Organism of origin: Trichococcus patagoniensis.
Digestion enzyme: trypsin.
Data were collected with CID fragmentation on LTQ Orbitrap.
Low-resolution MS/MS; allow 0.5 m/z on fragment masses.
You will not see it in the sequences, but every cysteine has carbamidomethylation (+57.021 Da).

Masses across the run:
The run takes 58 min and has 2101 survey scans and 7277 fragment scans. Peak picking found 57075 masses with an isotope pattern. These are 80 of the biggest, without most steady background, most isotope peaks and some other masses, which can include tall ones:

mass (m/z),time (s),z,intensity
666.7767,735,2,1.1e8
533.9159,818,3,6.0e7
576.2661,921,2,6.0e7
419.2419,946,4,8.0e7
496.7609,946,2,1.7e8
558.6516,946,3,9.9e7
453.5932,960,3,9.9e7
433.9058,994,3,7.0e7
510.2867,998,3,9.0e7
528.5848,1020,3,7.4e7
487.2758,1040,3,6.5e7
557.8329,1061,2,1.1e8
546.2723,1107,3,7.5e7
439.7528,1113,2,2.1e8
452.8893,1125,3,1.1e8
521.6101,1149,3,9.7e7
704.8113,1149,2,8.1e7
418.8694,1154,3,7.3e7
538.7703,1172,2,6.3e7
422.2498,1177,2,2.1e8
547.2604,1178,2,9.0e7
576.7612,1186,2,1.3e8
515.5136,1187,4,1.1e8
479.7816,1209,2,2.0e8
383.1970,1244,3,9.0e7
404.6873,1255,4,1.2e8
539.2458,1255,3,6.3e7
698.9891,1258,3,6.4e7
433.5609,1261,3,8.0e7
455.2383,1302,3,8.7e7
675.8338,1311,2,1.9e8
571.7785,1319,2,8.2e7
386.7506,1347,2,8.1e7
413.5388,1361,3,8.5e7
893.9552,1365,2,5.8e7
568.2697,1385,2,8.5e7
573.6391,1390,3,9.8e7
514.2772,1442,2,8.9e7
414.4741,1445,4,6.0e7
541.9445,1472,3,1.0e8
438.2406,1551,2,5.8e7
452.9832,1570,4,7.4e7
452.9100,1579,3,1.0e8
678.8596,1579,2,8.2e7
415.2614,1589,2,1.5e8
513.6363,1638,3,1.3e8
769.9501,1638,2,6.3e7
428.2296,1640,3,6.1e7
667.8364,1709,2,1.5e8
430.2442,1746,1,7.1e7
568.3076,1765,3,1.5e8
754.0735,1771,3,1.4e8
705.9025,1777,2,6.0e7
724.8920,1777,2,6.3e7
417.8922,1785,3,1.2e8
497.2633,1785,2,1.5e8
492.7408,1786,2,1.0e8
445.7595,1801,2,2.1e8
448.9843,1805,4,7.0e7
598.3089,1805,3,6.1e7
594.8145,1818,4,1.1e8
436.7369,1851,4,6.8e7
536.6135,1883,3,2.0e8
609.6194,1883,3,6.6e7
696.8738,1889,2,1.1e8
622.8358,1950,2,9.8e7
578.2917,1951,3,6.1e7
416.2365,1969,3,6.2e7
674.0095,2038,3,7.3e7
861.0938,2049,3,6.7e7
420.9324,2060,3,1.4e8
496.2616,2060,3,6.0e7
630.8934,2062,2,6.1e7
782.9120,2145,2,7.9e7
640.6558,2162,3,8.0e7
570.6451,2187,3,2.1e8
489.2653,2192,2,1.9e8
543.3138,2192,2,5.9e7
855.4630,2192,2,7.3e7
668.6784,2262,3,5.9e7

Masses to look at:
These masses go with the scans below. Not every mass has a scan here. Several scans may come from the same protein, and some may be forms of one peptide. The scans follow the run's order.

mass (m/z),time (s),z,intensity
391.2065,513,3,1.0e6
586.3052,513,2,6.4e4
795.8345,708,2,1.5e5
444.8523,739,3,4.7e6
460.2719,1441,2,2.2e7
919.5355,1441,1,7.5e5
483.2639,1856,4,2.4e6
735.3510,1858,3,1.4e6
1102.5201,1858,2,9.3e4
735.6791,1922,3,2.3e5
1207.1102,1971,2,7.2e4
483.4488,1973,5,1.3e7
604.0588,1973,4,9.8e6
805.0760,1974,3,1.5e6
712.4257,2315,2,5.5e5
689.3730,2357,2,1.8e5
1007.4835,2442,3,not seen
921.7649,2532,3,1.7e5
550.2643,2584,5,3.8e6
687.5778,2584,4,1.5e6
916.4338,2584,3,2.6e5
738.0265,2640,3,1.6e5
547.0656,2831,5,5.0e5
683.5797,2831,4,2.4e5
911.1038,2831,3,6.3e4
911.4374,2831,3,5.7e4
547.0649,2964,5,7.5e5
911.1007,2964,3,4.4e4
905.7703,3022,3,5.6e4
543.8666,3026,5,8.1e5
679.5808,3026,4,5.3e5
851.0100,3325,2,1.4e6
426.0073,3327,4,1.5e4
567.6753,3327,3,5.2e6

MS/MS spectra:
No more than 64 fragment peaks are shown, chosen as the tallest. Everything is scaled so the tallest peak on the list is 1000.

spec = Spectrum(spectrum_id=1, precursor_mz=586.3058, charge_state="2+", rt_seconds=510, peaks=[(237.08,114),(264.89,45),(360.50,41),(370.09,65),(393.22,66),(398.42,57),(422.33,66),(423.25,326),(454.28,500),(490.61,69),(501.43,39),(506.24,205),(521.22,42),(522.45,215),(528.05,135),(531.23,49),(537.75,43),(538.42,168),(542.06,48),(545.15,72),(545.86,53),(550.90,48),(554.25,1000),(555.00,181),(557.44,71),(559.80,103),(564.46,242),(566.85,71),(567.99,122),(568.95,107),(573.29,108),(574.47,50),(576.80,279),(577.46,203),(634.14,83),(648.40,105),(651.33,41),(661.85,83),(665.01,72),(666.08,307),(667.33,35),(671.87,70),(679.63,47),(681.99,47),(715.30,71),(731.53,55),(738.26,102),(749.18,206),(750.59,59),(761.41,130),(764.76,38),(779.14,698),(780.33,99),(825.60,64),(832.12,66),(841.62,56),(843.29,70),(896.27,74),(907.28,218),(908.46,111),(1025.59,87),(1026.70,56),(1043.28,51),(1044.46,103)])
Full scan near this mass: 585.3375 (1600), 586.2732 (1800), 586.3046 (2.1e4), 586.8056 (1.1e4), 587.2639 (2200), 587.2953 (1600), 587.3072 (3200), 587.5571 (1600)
Assigned peaks: 423.25 y3; 666.08 y5; 779.14 y6; 907.28 y7; 454.28 y7^2+; 264.89 b2; 393.22 b3; 506.24 b4; 634.14 b5; 749.18 b6; 896.27 b7; 237.08 a2; 577.46 precursor-H2O^2+; 780.33 y6 13C; 908.46 y7 13C
Top candidate: TYKIKDM[Oxidation]EK
Probability correct: 99%

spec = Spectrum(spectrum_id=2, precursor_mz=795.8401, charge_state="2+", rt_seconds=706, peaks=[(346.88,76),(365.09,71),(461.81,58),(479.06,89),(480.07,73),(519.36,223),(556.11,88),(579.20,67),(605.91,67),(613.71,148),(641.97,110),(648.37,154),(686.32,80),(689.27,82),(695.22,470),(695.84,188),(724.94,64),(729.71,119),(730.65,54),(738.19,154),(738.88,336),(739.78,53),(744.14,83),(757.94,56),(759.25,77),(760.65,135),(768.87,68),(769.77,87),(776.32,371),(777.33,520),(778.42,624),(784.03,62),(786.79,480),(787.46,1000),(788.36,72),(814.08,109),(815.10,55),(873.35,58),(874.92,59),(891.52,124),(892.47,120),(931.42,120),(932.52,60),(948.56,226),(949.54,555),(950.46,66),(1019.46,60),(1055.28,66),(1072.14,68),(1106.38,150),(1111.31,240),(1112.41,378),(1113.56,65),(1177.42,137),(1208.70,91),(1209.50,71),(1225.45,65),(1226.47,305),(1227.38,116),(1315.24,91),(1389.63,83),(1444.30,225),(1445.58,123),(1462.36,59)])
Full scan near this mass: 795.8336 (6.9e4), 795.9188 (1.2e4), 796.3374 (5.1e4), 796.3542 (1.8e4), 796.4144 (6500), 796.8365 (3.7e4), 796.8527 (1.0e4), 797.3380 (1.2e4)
Assigned peaks: 519.36 y4; 648.37 y5; 777.33 y6; 949.54 y8; 1112.41 y9; 1226.47 y10; 613.71 y10^2+; 1389.63 y11; 695.22 y11^2+; 738.88 y12^2+; 365.09 b3; 479.06 b4; 814.08 b7; 759.25 y6-H2O; 931.42 y8-H2O; 686.32 y11-H2O^2+; 1055.28 b9-NH3; 786.79 precursor-H2O^2+; 815.10 b7 13C; 950.46 y8 13C; 1113.56 y9 13C; 1227.38 y10 13C
Top candidate: NSYNYGDQ[Deamidated]ESREK
Probability correct: 75%
Close rivals: NSYN[Deamidated]YGDQESREK (confidence 20%)
The doubt is over which residue is modified.

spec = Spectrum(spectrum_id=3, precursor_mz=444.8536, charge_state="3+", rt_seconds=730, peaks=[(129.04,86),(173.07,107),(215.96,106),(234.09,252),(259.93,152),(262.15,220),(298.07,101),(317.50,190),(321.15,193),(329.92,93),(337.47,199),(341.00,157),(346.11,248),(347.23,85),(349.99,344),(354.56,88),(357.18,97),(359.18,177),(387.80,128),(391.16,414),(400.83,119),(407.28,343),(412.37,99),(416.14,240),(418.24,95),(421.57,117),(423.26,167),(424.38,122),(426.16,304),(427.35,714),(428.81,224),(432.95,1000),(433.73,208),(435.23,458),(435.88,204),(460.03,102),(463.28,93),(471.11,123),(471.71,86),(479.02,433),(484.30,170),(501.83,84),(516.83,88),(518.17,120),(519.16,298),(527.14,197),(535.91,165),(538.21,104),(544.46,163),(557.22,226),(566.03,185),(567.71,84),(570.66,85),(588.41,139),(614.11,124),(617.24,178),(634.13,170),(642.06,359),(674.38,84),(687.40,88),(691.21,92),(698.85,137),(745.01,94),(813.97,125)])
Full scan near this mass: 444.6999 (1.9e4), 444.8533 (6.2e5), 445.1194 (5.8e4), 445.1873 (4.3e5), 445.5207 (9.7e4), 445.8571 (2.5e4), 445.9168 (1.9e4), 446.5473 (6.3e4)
Assigned peaks: 262.15 y2; 391.16 y3; 519.16 y4; 634.13 y5; 317.50 y5^2+; 691.21 y6; 346.11 y6^2+; 427.35 y7^2+; 479.02 b4; 642.06 b5; 349.99 b6^2+; 407.28 b7^2+; 471.71 b8^2+
Top candidate: NSYNYGDQESR
Probability correct: 99%

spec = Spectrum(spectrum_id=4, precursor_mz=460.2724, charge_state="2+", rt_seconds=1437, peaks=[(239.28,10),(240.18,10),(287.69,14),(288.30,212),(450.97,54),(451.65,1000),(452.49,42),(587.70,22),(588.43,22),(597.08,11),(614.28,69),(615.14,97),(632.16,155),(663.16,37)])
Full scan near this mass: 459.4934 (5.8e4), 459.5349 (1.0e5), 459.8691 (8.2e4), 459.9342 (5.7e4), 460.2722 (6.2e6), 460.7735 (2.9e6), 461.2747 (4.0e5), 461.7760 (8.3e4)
Assigned peaks: 288.30 y2; 663.16 y5; 632.16 b5; 614.28 b5-H2O; 615.14 b5-NH3
Top candidate: QKFLDIR
Probability correct: 90%

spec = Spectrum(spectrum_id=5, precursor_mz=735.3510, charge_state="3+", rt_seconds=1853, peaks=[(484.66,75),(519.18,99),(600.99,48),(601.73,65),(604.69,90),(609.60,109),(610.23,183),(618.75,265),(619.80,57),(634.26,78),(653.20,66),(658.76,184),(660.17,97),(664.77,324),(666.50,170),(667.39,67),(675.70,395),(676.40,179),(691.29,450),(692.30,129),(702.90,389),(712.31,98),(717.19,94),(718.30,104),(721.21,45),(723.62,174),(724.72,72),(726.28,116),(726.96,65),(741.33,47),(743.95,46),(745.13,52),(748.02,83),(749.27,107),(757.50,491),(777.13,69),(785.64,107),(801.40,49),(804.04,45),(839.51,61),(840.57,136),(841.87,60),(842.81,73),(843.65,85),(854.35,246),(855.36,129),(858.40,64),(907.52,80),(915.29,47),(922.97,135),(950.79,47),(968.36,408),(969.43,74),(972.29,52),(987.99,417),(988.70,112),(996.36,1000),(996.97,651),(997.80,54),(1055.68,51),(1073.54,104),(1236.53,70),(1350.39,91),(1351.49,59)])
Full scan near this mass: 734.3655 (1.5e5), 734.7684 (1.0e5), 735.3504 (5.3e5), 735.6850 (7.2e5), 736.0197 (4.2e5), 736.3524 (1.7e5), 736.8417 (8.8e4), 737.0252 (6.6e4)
Compared with scan 3, the neutral mass is about 871.49 Da heavier. Recurring here: that scan's y4, y5 and y6. Shifted by that mass, divided by the ion's charge: that scan's b8^2+ to 907.52 (b15^2+ here).
Assigned peaks: 519.18 y4; 634.26 y5; 691.29 y6; 854.35 y7; 968.36 y8; 745.13 y12^2+; 801.40 y13^2+; 858.40 y14^2+; 922.97 y15^2+; 996.36 y16^2+; 664.77 y16^3+; 1073.54 b9; 1236.53 b10; 618.75 b10^2+; 675.70 b11^2+; 757.50 b12^2+; 843.65 b14^2+; 907.52 b15^2+; 972.29 b16^2+; 692.30 y6 13C; 855.36 y7 13C
Top candidate: LVFENLRNSYNYGDQESR
Probability correct: 99%

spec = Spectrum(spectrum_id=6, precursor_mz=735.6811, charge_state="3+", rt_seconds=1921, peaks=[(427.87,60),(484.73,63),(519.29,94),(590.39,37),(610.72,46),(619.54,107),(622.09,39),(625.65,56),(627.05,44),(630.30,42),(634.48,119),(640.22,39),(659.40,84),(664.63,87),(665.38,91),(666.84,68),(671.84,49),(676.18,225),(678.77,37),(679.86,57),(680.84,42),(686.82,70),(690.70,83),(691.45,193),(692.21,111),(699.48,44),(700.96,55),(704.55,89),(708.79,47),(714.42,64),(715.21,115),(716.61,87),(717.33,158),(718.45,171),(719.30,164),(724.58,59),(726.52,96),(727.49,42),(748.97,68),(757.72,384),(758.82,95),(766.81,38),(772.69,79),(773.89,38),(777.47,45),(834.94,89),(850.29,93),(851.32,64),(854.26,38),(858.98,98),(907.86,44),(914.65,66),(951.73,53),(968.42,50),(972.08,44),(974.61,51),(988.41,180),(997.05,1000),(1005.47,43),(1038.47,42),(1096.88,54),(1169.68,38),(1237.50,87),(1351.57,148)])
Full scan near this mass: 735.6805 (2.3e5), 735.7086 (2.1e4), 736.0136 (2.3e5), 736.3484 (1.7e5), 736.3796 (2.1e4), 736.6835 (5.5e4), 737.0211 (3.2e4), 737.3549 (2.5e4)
Against scan 5, the neutral mass is about 0.99 Da heavier. Recurring here: that scan's b12^2+, y4, y5, y6 and y8.
Assigned peaks: 519.29 y4; 634.48 y5; 691.45 y6; 968.42 y8; 858.98 y14^2+; 997.05 y16^2+; 665.38 y16^3+; 716.61 b6; 1237.50 b10; 619.54 b10^2+; 1351.57 b11; 757.72 b12^2+; 699.48 b6-NH3; 834.94 b14-H2O^2+
Top candidate: LVFENLRN[Deamidated]SYNYGDQESR
Probability correct: 55%
Close rivals: LVFEN[Deamidated]LRNSYNYGDQESR (confidence 35%)
The doubt is over which residue is modified.

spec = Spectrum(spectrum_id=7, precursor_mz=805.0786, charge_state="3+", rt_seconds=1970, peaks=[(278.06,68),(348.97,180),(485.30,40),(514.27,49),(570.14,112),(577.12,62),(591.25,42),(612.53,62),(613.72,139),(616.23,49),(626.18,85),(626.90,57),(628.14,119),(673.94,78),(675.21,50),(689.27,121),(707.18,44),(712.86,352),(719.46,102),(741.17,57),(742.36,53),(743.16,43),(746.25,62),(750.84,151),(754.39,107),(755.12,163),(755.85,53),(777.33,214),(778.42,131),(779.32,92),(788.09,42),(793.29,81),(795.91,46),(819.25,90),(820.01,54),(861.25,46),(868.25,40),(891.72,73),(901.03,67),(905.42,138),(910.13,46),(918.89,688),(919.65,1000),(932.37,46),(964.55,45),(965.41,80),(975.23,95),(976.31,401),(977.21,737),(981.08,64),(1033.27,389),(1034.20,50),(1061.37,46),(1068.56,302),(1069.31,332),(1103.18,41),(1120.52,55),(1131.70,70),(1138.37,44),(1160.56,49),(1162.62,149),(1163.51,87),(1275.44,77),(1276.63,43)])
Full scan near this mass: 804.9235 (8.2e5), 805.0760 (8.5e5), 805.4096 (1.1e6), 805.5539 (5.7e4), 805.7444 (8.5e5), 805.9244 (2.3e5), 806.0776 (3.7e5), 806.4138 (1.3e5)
Assigned peaks: 485.30 y3; 777.33 y5; 905.42 y6; 1162.62 y8; 673.94 y10^2+; 918.89 y14^2+; 1033.27 y16^2+; 689.27 y16^3+; 1068.56 y17^2+; 712.86 y17^3+; 750.84 y18^3+; 278.06 b2; 348.97 b3; 577.12 b5; 1138.37 b10; 570.14 b10^2+; 626.18 b11^2+; 719.46 b12^2+; 755.12 b13^2+; 819.25 b14^2+; 976.31 y7 or y15^2+; 778.42 y5 13C; 1163.51 y8 13C
Top candidate: YNAIDPQKHALWAKYEYFR
Probability correct: 99%

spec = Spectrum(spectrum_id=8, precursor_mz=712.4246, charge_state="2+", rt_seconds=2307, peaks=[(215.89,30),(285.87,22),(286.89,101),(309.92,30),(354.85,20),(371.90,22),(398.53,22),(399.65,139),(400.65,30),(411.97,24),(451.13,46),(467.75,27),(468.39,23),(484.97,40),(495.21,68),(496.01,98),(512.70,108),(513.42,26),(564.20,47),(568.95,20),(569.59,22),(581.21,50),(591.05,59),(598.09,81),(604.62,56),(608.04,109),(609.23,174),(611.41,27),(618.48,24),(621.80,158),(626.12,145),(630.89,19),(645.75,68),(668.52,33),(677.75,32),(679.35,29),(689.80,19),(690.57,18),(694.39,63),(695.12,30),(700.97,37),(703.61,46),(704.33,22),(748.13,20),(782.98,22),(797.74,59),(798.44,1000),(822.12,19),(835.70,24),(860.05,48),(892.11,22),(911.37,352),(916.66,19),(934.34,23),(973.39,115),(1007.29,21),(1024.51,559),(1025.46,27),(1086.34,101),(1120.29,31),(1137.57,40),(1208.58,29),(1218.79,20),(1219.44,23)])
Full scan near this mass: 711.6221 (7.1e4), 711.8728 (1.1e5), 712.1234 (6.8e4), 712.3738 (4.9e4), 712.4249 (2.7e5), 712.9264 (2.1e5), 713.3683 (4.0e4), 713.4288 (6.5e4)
Assigned peaks: 451.13 y3; 564.20 y4; 798.44 y6; 399.65 y6^2+; 911.37 y7; 1024.51 y8; 512.70 y8^2+; 1137.57 y9; 1208.58 y10; 215.89 b2; 286.89 b3; 626.12 b6; 973.39 b9; 1086.34 b10; 621.80 b11^2+; 495.21 b5-H2O; 496.01 b5-NH3; 608.04 b6-H2O; 609.23 b6-NH3; 598.09 a6; 1025.46 y8 13C
Top candidate: TNAILLPHIIRY
Probability correct: 99%

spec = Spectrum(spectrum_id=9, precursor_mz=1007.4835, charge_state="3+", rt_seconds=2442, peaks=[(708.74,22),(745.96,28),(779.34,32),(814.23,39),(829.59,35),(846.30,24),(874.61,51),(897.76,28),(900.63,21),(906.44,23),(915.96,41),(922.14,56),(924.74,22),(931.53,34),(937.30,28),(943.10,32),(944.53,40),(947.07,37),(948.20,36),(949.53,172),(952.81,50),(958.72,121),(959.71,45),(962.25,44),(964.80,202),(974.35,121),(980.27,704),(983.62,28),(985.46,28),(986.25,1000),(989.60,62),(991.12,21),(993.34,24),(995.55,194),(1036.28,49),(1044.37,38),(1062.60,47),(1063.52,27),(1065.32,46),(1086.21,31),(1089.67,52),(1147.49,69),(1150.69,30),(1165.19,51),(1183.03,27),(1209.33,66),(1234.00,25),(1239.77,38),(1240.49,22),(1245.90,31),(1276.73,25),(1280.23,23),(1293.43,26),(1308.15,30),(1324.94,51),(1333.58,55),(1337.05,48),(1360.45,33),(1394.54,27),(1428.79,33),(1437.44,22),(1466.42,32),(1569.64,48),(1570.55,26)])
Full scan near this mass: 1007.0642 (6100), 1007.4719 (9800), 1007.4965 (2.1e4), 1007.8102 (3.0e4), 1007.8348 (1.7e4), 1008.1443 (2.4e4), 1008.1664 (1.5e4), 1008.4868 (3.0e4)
Assigned peaks: 779.34 y7; 949.53 y9; 1062.60 y10; 1394.54 y13; 1147.49 y22^2+; 1183.03 y23^2+; 964.80 y27^3+; 814.23 b7; 980.27 b18^2+; 958.72 b27^3+ or y27-H2O^3+; 1063.52 y10 13C
Top candidate: EKM[Oxidation]HNASTMAGM[Dioxidation]AFANAFLGISHSIAHK
Probability correct: 55%
Close rivals: EKM[Oxidation]HNASTM[Dioxidation]AGMAFANAFLGISHSIAHK (confidence 25%); another sequence or form (confidence 20%)
The doubt is over which residue is modified.

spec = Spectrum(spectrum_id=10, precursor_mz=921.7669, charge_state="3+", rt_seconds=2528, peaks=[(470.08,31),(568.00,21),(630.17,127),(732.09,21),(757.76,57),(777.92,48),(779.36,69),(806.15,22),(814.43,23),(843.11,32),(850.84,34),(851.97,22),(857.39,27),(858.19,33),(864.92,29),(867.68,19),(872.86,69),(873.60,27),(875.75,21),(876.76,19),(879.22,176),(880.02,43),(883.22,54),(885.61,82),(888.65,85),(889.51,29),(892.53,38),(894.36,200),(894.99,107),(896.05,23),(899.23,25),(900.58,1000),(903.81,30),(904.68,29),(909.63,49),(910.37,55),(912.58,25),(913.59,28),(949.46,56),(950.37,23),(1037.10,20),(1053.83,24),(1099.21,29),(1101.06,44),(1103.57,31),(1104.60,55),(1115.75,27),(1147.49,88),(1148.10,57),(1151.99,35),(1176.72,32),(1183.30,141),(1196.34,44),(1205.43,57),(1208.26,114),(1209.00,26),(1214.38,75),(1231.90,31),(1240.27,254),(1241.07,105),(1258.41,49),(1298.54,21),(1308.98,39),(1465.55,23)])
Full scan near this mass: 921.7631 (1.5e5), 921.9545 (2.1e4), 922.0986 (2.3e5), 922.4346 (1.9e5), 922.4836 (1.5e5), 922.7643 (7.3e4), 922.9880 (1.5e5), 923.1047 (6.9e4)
Assigned peaks: 779.36 y7; 892.53 y8; 949.46 y9; 1147.49 y22^2+; 1183.30 y23^2+; 1240.27 y24^2+; 470.08 b4; 1298.54 b12; 777.92 b15^2+; 900.58 b9-NH3; 630.17 a6; 950.37 y9 13C
Top candidate: M[Oxidation]HNASTMAGM[Dioxidation]AFANAFLGISHSIAHK
Probability correct: 50%
Close rivals: M[Oxidation]HNASTM[Dioxidation]AGMAFANAFLGISHSIAHK (confidence 30%); another sequence or form (confidence 20%)
The doubt is over which residue is modified.

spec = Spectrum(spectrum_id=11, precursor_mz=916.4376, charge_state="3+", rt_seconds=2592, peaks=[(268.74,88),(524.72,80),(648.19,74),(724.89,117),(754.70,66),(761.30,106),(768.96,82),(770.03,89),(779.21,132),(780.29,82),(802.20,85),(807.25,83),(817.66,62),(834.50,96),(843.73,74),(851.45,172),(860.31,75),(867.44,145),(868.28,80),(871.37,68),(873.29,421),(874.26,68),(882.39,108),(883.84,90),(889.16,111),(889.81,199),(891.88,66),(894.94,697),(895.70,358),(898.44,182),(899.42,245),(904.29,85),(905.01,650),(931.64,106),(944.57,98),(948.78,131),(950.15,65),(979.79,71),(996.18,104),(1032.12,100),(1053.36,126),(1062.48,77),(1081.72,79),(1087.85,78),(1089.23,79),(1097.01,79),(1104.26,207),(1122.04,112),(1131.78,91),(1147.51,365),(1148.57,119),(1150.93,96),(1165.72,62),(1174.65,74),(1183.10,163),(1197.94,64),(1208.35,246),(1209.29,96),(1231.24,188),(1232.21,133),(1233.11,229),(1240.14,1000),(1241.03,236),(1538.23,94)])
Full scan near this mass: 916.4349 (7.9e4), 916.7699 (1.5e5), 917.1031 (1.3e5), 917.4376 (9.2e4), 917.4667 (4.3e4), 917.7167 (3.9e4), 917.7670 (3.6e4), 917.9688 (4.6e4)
Assigned peaks: 779.21 y7; 1062.48 y10; 807.25 y15^2+; 944.57 y18^2+; 1053.36 y20^2+; 1104.26 y21^2+; 1147.51 y22^2+; 1183.10 y23^2+; 1240.14 y24^2+; 860.31 b8; 770.03 b15^2+; 843.73 b16^2+; 1097.01 b21^2+; 1231.24 y24-H2O^2+; 899.42 b9-H2O; 834.50 b16-H2O^2+; 1087.85 b21-H2O^2+; 1131.78 b22-H2O^2+; 780.29 y7 13C
Top candidate: MHNASTM[Oxidation]AGM[Oxidation]AFANAFLGISHSIAHK
Probability correct: 99%

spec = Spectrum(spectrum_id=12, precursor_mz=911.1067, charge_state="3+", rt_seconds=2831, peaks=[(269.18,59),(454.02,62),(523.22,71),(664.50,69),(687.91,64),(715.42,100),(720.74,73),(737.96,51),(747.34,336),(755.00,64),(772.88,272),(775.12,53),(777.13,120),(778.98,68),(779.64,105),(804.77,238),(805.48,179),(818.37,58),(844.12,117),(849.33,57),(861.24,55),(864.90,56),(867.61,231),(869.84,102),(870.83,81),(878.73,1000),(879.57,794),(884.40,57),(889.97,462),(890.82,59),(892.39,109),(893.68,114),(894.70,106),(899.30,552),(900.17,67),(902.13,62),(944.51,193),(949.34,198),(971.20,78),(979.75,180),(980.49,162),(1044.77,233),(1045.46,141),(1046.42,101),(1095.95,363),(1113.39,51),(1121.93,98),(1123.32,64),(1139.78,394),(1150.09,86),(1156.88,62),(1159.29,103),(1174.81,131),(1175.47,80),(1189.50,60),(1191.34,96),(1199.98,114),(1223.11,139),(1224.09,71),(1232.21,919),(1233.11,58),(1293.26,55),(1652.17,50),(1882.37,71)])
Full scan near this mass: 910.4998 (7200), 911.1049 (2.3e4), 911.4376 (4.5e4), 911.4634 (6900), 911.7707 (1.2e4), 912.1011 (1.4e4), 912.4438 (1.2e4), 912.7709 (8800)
Against scan 11, this peptide measures about 15.99 Da lighter. Recurring here: scan 11's y18^2+. Shifted by that mass, divided by the ion's charge: that scan's b8 to 844.12, y21^2+ to 1095.95, y22^2+ to 1139.78, y23^2+ to 1174.81, y24^2+ to 1232.21.
Assigned peaks: 892.39 y8; 949.34 y9; 944.51 y18^2+; 979.75 y19^2+; 1095.95 y21^2+; 1139.78 y22^2+; 1174.81 y23^2+; 1232.21 y24^2+; 867.61 y25^3+; 454.02 b4; 844.12 b8; 1293.26 b25^2+; 1223.11 y24-H2O^2+; 755.00 b7-H2O; 1123.32 b22-H2O^2+; 1045.46 y20^2+ or y10-NH3
Top candidate: MHNASTMAGM[Oxidation]AFANAFLGISHSIAHK
Probability correct: 98%

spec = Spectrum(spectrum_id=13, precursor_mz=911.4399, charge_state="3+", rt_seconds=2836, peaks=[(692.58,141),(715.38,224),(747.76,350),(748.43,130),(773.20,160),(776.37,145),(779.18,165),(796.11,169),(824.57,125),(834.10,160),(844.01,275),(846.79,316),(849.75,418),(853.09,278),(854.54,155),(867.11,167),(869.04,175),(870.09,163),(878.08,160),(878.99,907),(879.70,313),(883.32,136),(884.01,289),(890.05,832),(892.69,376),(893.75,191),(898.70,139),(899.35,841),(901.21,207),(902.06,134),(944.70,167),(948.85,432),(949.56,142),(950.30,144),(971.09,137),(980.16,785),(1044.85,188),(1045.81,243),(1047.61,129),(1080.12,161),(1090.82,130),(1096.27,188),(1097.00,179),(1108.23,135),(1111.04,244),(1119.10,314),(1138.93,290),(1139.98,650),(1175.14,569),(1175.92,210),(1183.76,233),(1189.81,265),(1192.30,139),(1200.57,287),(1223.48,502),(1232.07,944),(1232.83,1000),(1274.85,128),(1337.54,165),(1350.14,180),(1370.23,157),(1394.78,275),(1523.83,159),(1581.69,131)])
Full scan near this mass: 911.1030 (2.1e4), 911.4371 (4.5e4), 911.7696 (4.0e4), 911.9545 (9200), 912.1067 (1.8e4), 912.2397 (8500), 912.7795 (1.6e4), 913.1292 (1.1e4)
Assigned peaks: 779.18 y7; 949.56 y9; 1394.78 y13; 944.70 y18^2+; 980.16 y19^2+; 1045.81 y20^2+; 1096.27 y21^2+; 1139.98 y22^2+; 1175.14 y23^2+; 1232.07 y24^2+; 773.20 b7; 901.21 b9; 1119.10 b11; 1337.54 b13; 902.06 b9 13C
Top candidate: MHNASTMAGM[Oxidation]AFANAFLGISHSIAHK picked at isotope +1
Probability correct: 95%

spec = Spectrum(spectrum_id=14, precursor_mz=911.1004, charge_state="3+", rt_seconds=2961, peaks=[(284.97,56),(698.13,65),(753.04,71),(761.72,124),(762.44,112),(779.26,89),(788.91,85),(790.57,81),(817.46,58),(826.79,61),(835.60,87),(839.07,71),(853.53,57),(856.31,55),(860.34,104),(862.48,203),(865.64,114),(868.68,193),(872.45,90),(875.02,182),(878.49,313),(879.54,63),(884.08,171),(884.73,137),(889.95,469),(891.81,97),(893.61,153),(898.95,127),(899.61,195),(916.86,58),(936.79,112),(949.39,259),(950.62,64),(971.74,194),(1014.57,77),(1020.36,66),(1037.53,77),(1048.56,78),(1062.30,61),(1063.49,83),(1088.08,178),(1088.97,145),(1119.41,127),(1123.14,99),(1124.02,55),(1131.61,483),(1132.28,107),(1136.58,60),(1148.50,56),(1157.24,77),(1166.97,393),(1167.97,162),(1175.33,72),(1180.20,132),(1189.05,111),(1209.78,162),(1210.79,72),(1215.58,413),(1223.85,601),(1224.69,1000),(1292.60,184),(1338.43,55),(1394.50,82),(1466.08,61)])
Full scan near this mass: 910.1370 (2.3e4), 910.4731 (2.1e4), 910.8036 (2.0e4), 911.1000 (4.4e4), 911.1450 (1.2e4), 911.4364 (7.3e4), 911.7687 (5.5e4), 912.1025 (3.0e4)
Compared with scan 11, this peptide measures about 16.01 Da lighter. Recurring here: scan 11's b8 and y7. Shifted by that mass, divided by the ion's charge: that scan's b15^2+ to 761.72, b16^2+ to 835.60, y18^2+ to 936.79.
Assigned peaks: 779.26 y7; 949.39 y9; 1209.78 y11; 1394.50 y13; 698.13 y13^2+; 936.79 y18^2+; 1037.53 y20^2+; 1088.08 y21^2+; 1131.61 y22^2+; 1166.97 y23^2+; 1223.85 y24^2+; 1292.60 y25^2+; 284.97 b2; 860.34 b8; 1048.56 b10; 1119.41 b11; 761.72 b15^2+; 835.60 b16^2+; 891.81 b17^2+; 1189.05 b23^2+; 898.95 y17-H2O^2+; 1180.20 b23-H2O^2+; 862.48 b25^3+ or y25^3+; 1210.79 y11 13C
Top candidate: M[Oxidation]HNASTMAGMAFANAFLGISHSIAHK
Probability correct: 99%

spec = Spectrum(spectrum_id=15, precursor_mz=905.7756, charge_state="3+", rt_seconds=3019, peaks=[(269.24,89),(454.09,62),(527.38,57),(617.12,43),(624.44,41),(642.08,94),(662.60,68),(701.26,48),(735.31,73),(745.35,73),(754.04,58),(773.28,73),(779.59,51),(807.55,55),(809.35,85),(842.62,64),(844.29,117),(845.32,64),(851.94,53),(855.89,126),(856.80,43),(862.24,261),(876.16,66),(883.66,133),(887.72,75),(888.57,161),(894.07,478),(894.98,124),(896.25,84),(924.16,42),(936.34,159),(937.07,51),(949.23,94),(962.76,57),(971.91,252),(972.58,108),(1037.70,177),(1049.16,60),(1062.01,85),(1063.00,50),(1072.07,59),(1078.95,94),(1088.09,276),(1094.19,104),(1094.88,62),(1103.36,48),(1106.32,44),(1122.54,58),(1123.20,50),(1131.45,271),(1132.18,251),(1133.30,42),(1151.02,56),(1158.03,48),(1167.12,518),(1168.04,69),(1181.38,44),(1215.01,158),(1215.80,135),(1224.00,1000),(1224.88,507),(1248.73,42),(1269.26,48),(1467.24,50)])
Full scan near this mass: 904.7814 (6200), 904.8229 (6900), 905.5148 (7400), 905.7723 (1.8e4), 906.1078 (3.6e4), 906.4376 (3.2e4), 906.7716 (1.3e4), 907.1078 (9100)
Relative to scan 14, this peptide measures about 15.97 Da lighter. Shared peaks include scan 14's y9, y18^2+, y20^2+, y21^2+, y22^2+, y23^2+ and y24^2+. Moved by the same mass, divided by the ion's charge: scan 14's b8 to 844.29, b11 to 1103.36, b15^2+ to 754.04, b17^2+ to 883.66.
Assigned peaks: 949.23 y9; 842.62 y16^2+; 936.34 y18^2+; 971.91 y19^2+; 1037.70 y20^2+; 1088.09 y21^2+; 1131.45 y22^2+; 1167.12 y23^2+; 1224.00 y24^2+; 862.24 y25^3+; 454.09 b4; 642.08 b6; 773.28 b7; 844.29 b8; 1103.36 b11; 754.04 b15^2+; 883.66 b17^2+; 1078.95 y21-H2O^2+; 1122.54 y22-H2O^2+; 1158.03 y23-H2O^2+; 1215.01 y24-H2O^2+; 1072.07 b21-H2O^2+; 269.24 b2 or y5-H2O^2+; 845.32 b8 13C
Top candidate: MHNASTMAGMAFANAFLGISHSIAHK
Probability correct: 99%

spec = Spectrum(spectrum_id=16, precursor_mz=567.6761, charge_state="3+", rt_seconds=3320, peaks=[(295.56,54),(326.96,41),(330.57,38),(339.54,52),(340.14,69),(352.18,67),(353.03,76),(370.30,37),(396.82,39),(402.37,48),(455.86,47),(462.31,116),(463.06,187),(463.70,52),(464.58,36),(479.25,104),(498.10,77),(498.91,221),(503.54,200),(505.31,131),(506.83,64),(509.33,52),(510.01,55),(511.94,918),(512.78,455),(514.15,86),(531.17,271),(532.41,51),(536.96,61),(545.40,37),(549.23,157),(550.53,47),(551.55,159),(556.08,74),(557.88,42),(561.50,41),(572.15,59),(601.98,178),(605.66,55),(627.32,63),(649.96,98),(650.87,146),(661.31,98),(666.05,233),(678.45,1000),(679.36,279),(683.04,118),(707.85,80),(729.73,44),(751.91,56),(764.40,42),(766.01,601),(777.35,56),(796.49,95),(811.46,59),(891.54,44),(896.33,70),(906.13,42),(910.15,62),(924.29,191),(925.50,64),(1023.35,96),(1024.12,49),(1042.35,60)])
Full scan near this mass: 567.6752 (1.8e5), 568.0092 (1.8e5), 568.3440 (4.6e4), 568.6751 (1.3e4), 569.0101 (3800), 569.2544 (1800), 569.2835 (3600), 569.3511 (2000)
Assigned peaks: 531.17 y4; 678.45 y5; 777.35 y6; 601.98 y10^2+; 766.01 y13^2+; 498.91 b5; 683.04 b7; 924.29 b9; 463.06 b9^2+; 1023.35 b10; 511.94 b10^2+; 649.96 b12^2+; 707.85 b13^2+; 514.15 y4-NH3; 353.03 b4-H2O; 503.54 b10-NH3^2+ or b10-H2O^2+; 666.05 y11^2+ or b7-NH3; 679.36 y5 13C
Top candidate: GLSLQAIKLVFENLR
Probability correct: 99%

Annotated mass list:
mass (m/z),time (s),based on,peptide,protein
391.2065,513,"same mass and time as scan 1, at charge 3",TYKIKDM[Oxidation]EK,Aldehyde-alcohol dehydrogenase (A0A2T5I843)
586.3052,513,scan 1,TYKIKDM[Oxidation]EK,Aldehyde-alcohol dehydrogenase (A0A2T5I843)
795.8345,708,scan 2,NSYNYGDQ[Deamidated]ESREK (site uncertain),Aldehyde-alcohol dehydrogenase (A0A2T5I843)
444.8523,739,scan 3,NSYNYGDQESR,Aldehyde-alcohol dehydrogenase (A0A2T5I843)
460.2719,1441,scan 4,QKFLDIR,Aldehyde-alcohol dehydrogenase (A0A2T5I843)
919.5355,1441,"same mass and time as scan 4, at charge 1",QKFLDIR,Aldehyde-alcohol dehydrogenase (A0A2T5I843)
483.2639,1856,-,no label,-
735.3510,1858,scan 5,LVFENLRNSYNYGDQESR,Aldehyde-alcohol dehydrogenase (A0A2T5I843)
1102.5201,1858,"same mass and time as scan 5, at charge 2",LVFENLRNSYNYGDQESR,Aldehyde-alcohol dehydrogenase (A0A2T5I843)
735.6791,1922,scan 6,LVFENLRN[Deamidated]SYNYGDQESR (site uncertain),Aldehyde-alcohol dehydrogenase (A0A2T5I843)
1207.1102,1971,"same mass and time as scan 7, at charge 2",YNAIDPQKHALWAKYEYFR,Aldehyde-alcohol dehydrogenase (A0A2T5I843)
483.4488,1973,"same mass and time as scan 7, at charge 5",YNAIDPQKHALWAKYEYFR,Aldehyde-alcohol dehydrogenase (A0A2T5I843)
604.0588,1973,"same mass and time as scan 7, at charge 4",YNAIDPQKHALWAKYEYFR,Aldehyde-alcohol dehydrogenase (A0A2T5I843)
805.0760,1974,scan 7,YNAIDPQKHALWAKYEYFR,Aldehyde-alcohol dehydrogenase (A0A2T5I843)
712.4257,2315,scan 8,TNAILLPHIIRY,Aldehyde-alcohol dehydrogenase (A0A2T5I843)
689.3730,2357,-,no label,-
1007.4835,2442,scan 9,EKM[Oxidation]HNASTMAGM[Dioxidation]AFANAFLGISHSIAHK (site uncertain),Aldehyde-alcohol dehydrogenase (A0A2T5I843)
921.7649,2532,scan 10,M[Oxidation]HNASTMAGM[Dioxidation]AFANAFLGISHSIAHK (site uncertain),Aldehyde-alcohol dehydrogenase (A0A2T5I843)
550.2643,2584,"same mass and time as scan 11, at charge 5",MHNASTM[Oxidation]AGM[Oxidation]AFANAFLGISHSIAHK,Aldehyde-alcohol dehydrogenase (A0A2T5I843)
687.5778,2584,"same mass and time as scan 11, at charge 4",MHNASTM[Oxidation]AGM[Oxidation]AFANAFLGISHSIAHK,Aldehyde-alcohol dehydrogenase (A0A2T5I843)
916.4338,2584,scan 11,MHNASTM[Oxidation]AGM[Oxidation]AFANAFLGISHSIAHK,Aldehyde-alcohol dehydrogenase (A0A2T5I843)
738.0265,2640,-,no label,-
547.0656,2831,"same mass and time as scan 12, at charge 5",MHNASTMAGM[Oxidation]AFANAFLGISHSIAHK,Aldehyde-alcohol dehydrogenase (A0A2T5I843)
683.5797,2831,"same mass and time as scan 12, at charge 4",MHNASTMAGM[Oxidation]AFANAFLGISHSIAHK,Aldehyde-alcohol dehydrogenase (A0A2T5I843)
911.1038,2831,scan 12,MHNASTMAGM[Oxidation]AFANAFLGISHSIAHK,Aldehyde-alcohol dehydrogenase (A0A2T5I843)
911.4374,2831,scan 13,MHNASTMAGM[Oxidation]AFANAFLGISHSIAHK picked at isotope +1,Aldehyde-alcohol dehydrogenase (A0A2T5I843)
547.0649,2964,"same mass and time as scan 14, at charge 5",M[Oxidation]HNASTMAGMAFANAFLGISHSIAHK,Aldehyde-alcohol dehydrogenase (A0A2T5I843)
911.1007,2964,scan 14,M[Oxidation]HNASTMAGMAFANAFLGISHSIAHK,Aldehyde-alcohol dehydrogenase (A0A2T5I843)
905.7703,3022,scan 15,MHNASTMAGMAFANAFLGISHSIAHK,Aldehyde-alcohol dehydrogenase (A0A2T5I843)
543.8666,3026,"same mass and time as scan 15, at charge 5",MHNASTMAGMAFANAFLGISHSIAHK,Aldehyde-alcohol dehydrogenase (A0A2T5I843)
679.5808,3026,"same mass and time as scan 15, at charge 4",MHNASTMAGMAFANAFLGISHSIAHK,Aldehyde-alcohol dehydrogenase (A0A2T5I843)
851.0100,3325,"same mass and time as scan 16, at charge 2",GLSLQAIKLVFENLR,Aldehyde-alcohol dehydrogenase (A0A2T5I843)
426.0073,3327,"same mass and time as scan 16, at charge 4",GLSLQAIKLVFENLR,Aldehyde-alcohol dehydrogenase (A0A2T5I843)
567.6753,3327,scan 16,GLSLQAIKLVFENLR,Aldehyde-alcohol dehydrogenase (A0A2T5I843)

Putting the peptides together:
- Scans 1, 2, 3, 4, 5, 6, 7, 8, 9, 10, 11, 12, 13, 14, 15 and 16: 10 peptides of Aldehyde-alcohol dehydrogenase (C8U37_1337, A0A2T5I843). These scans cover residues 580-586, 589-597, 681-734 and 746-775 of its 867 residues.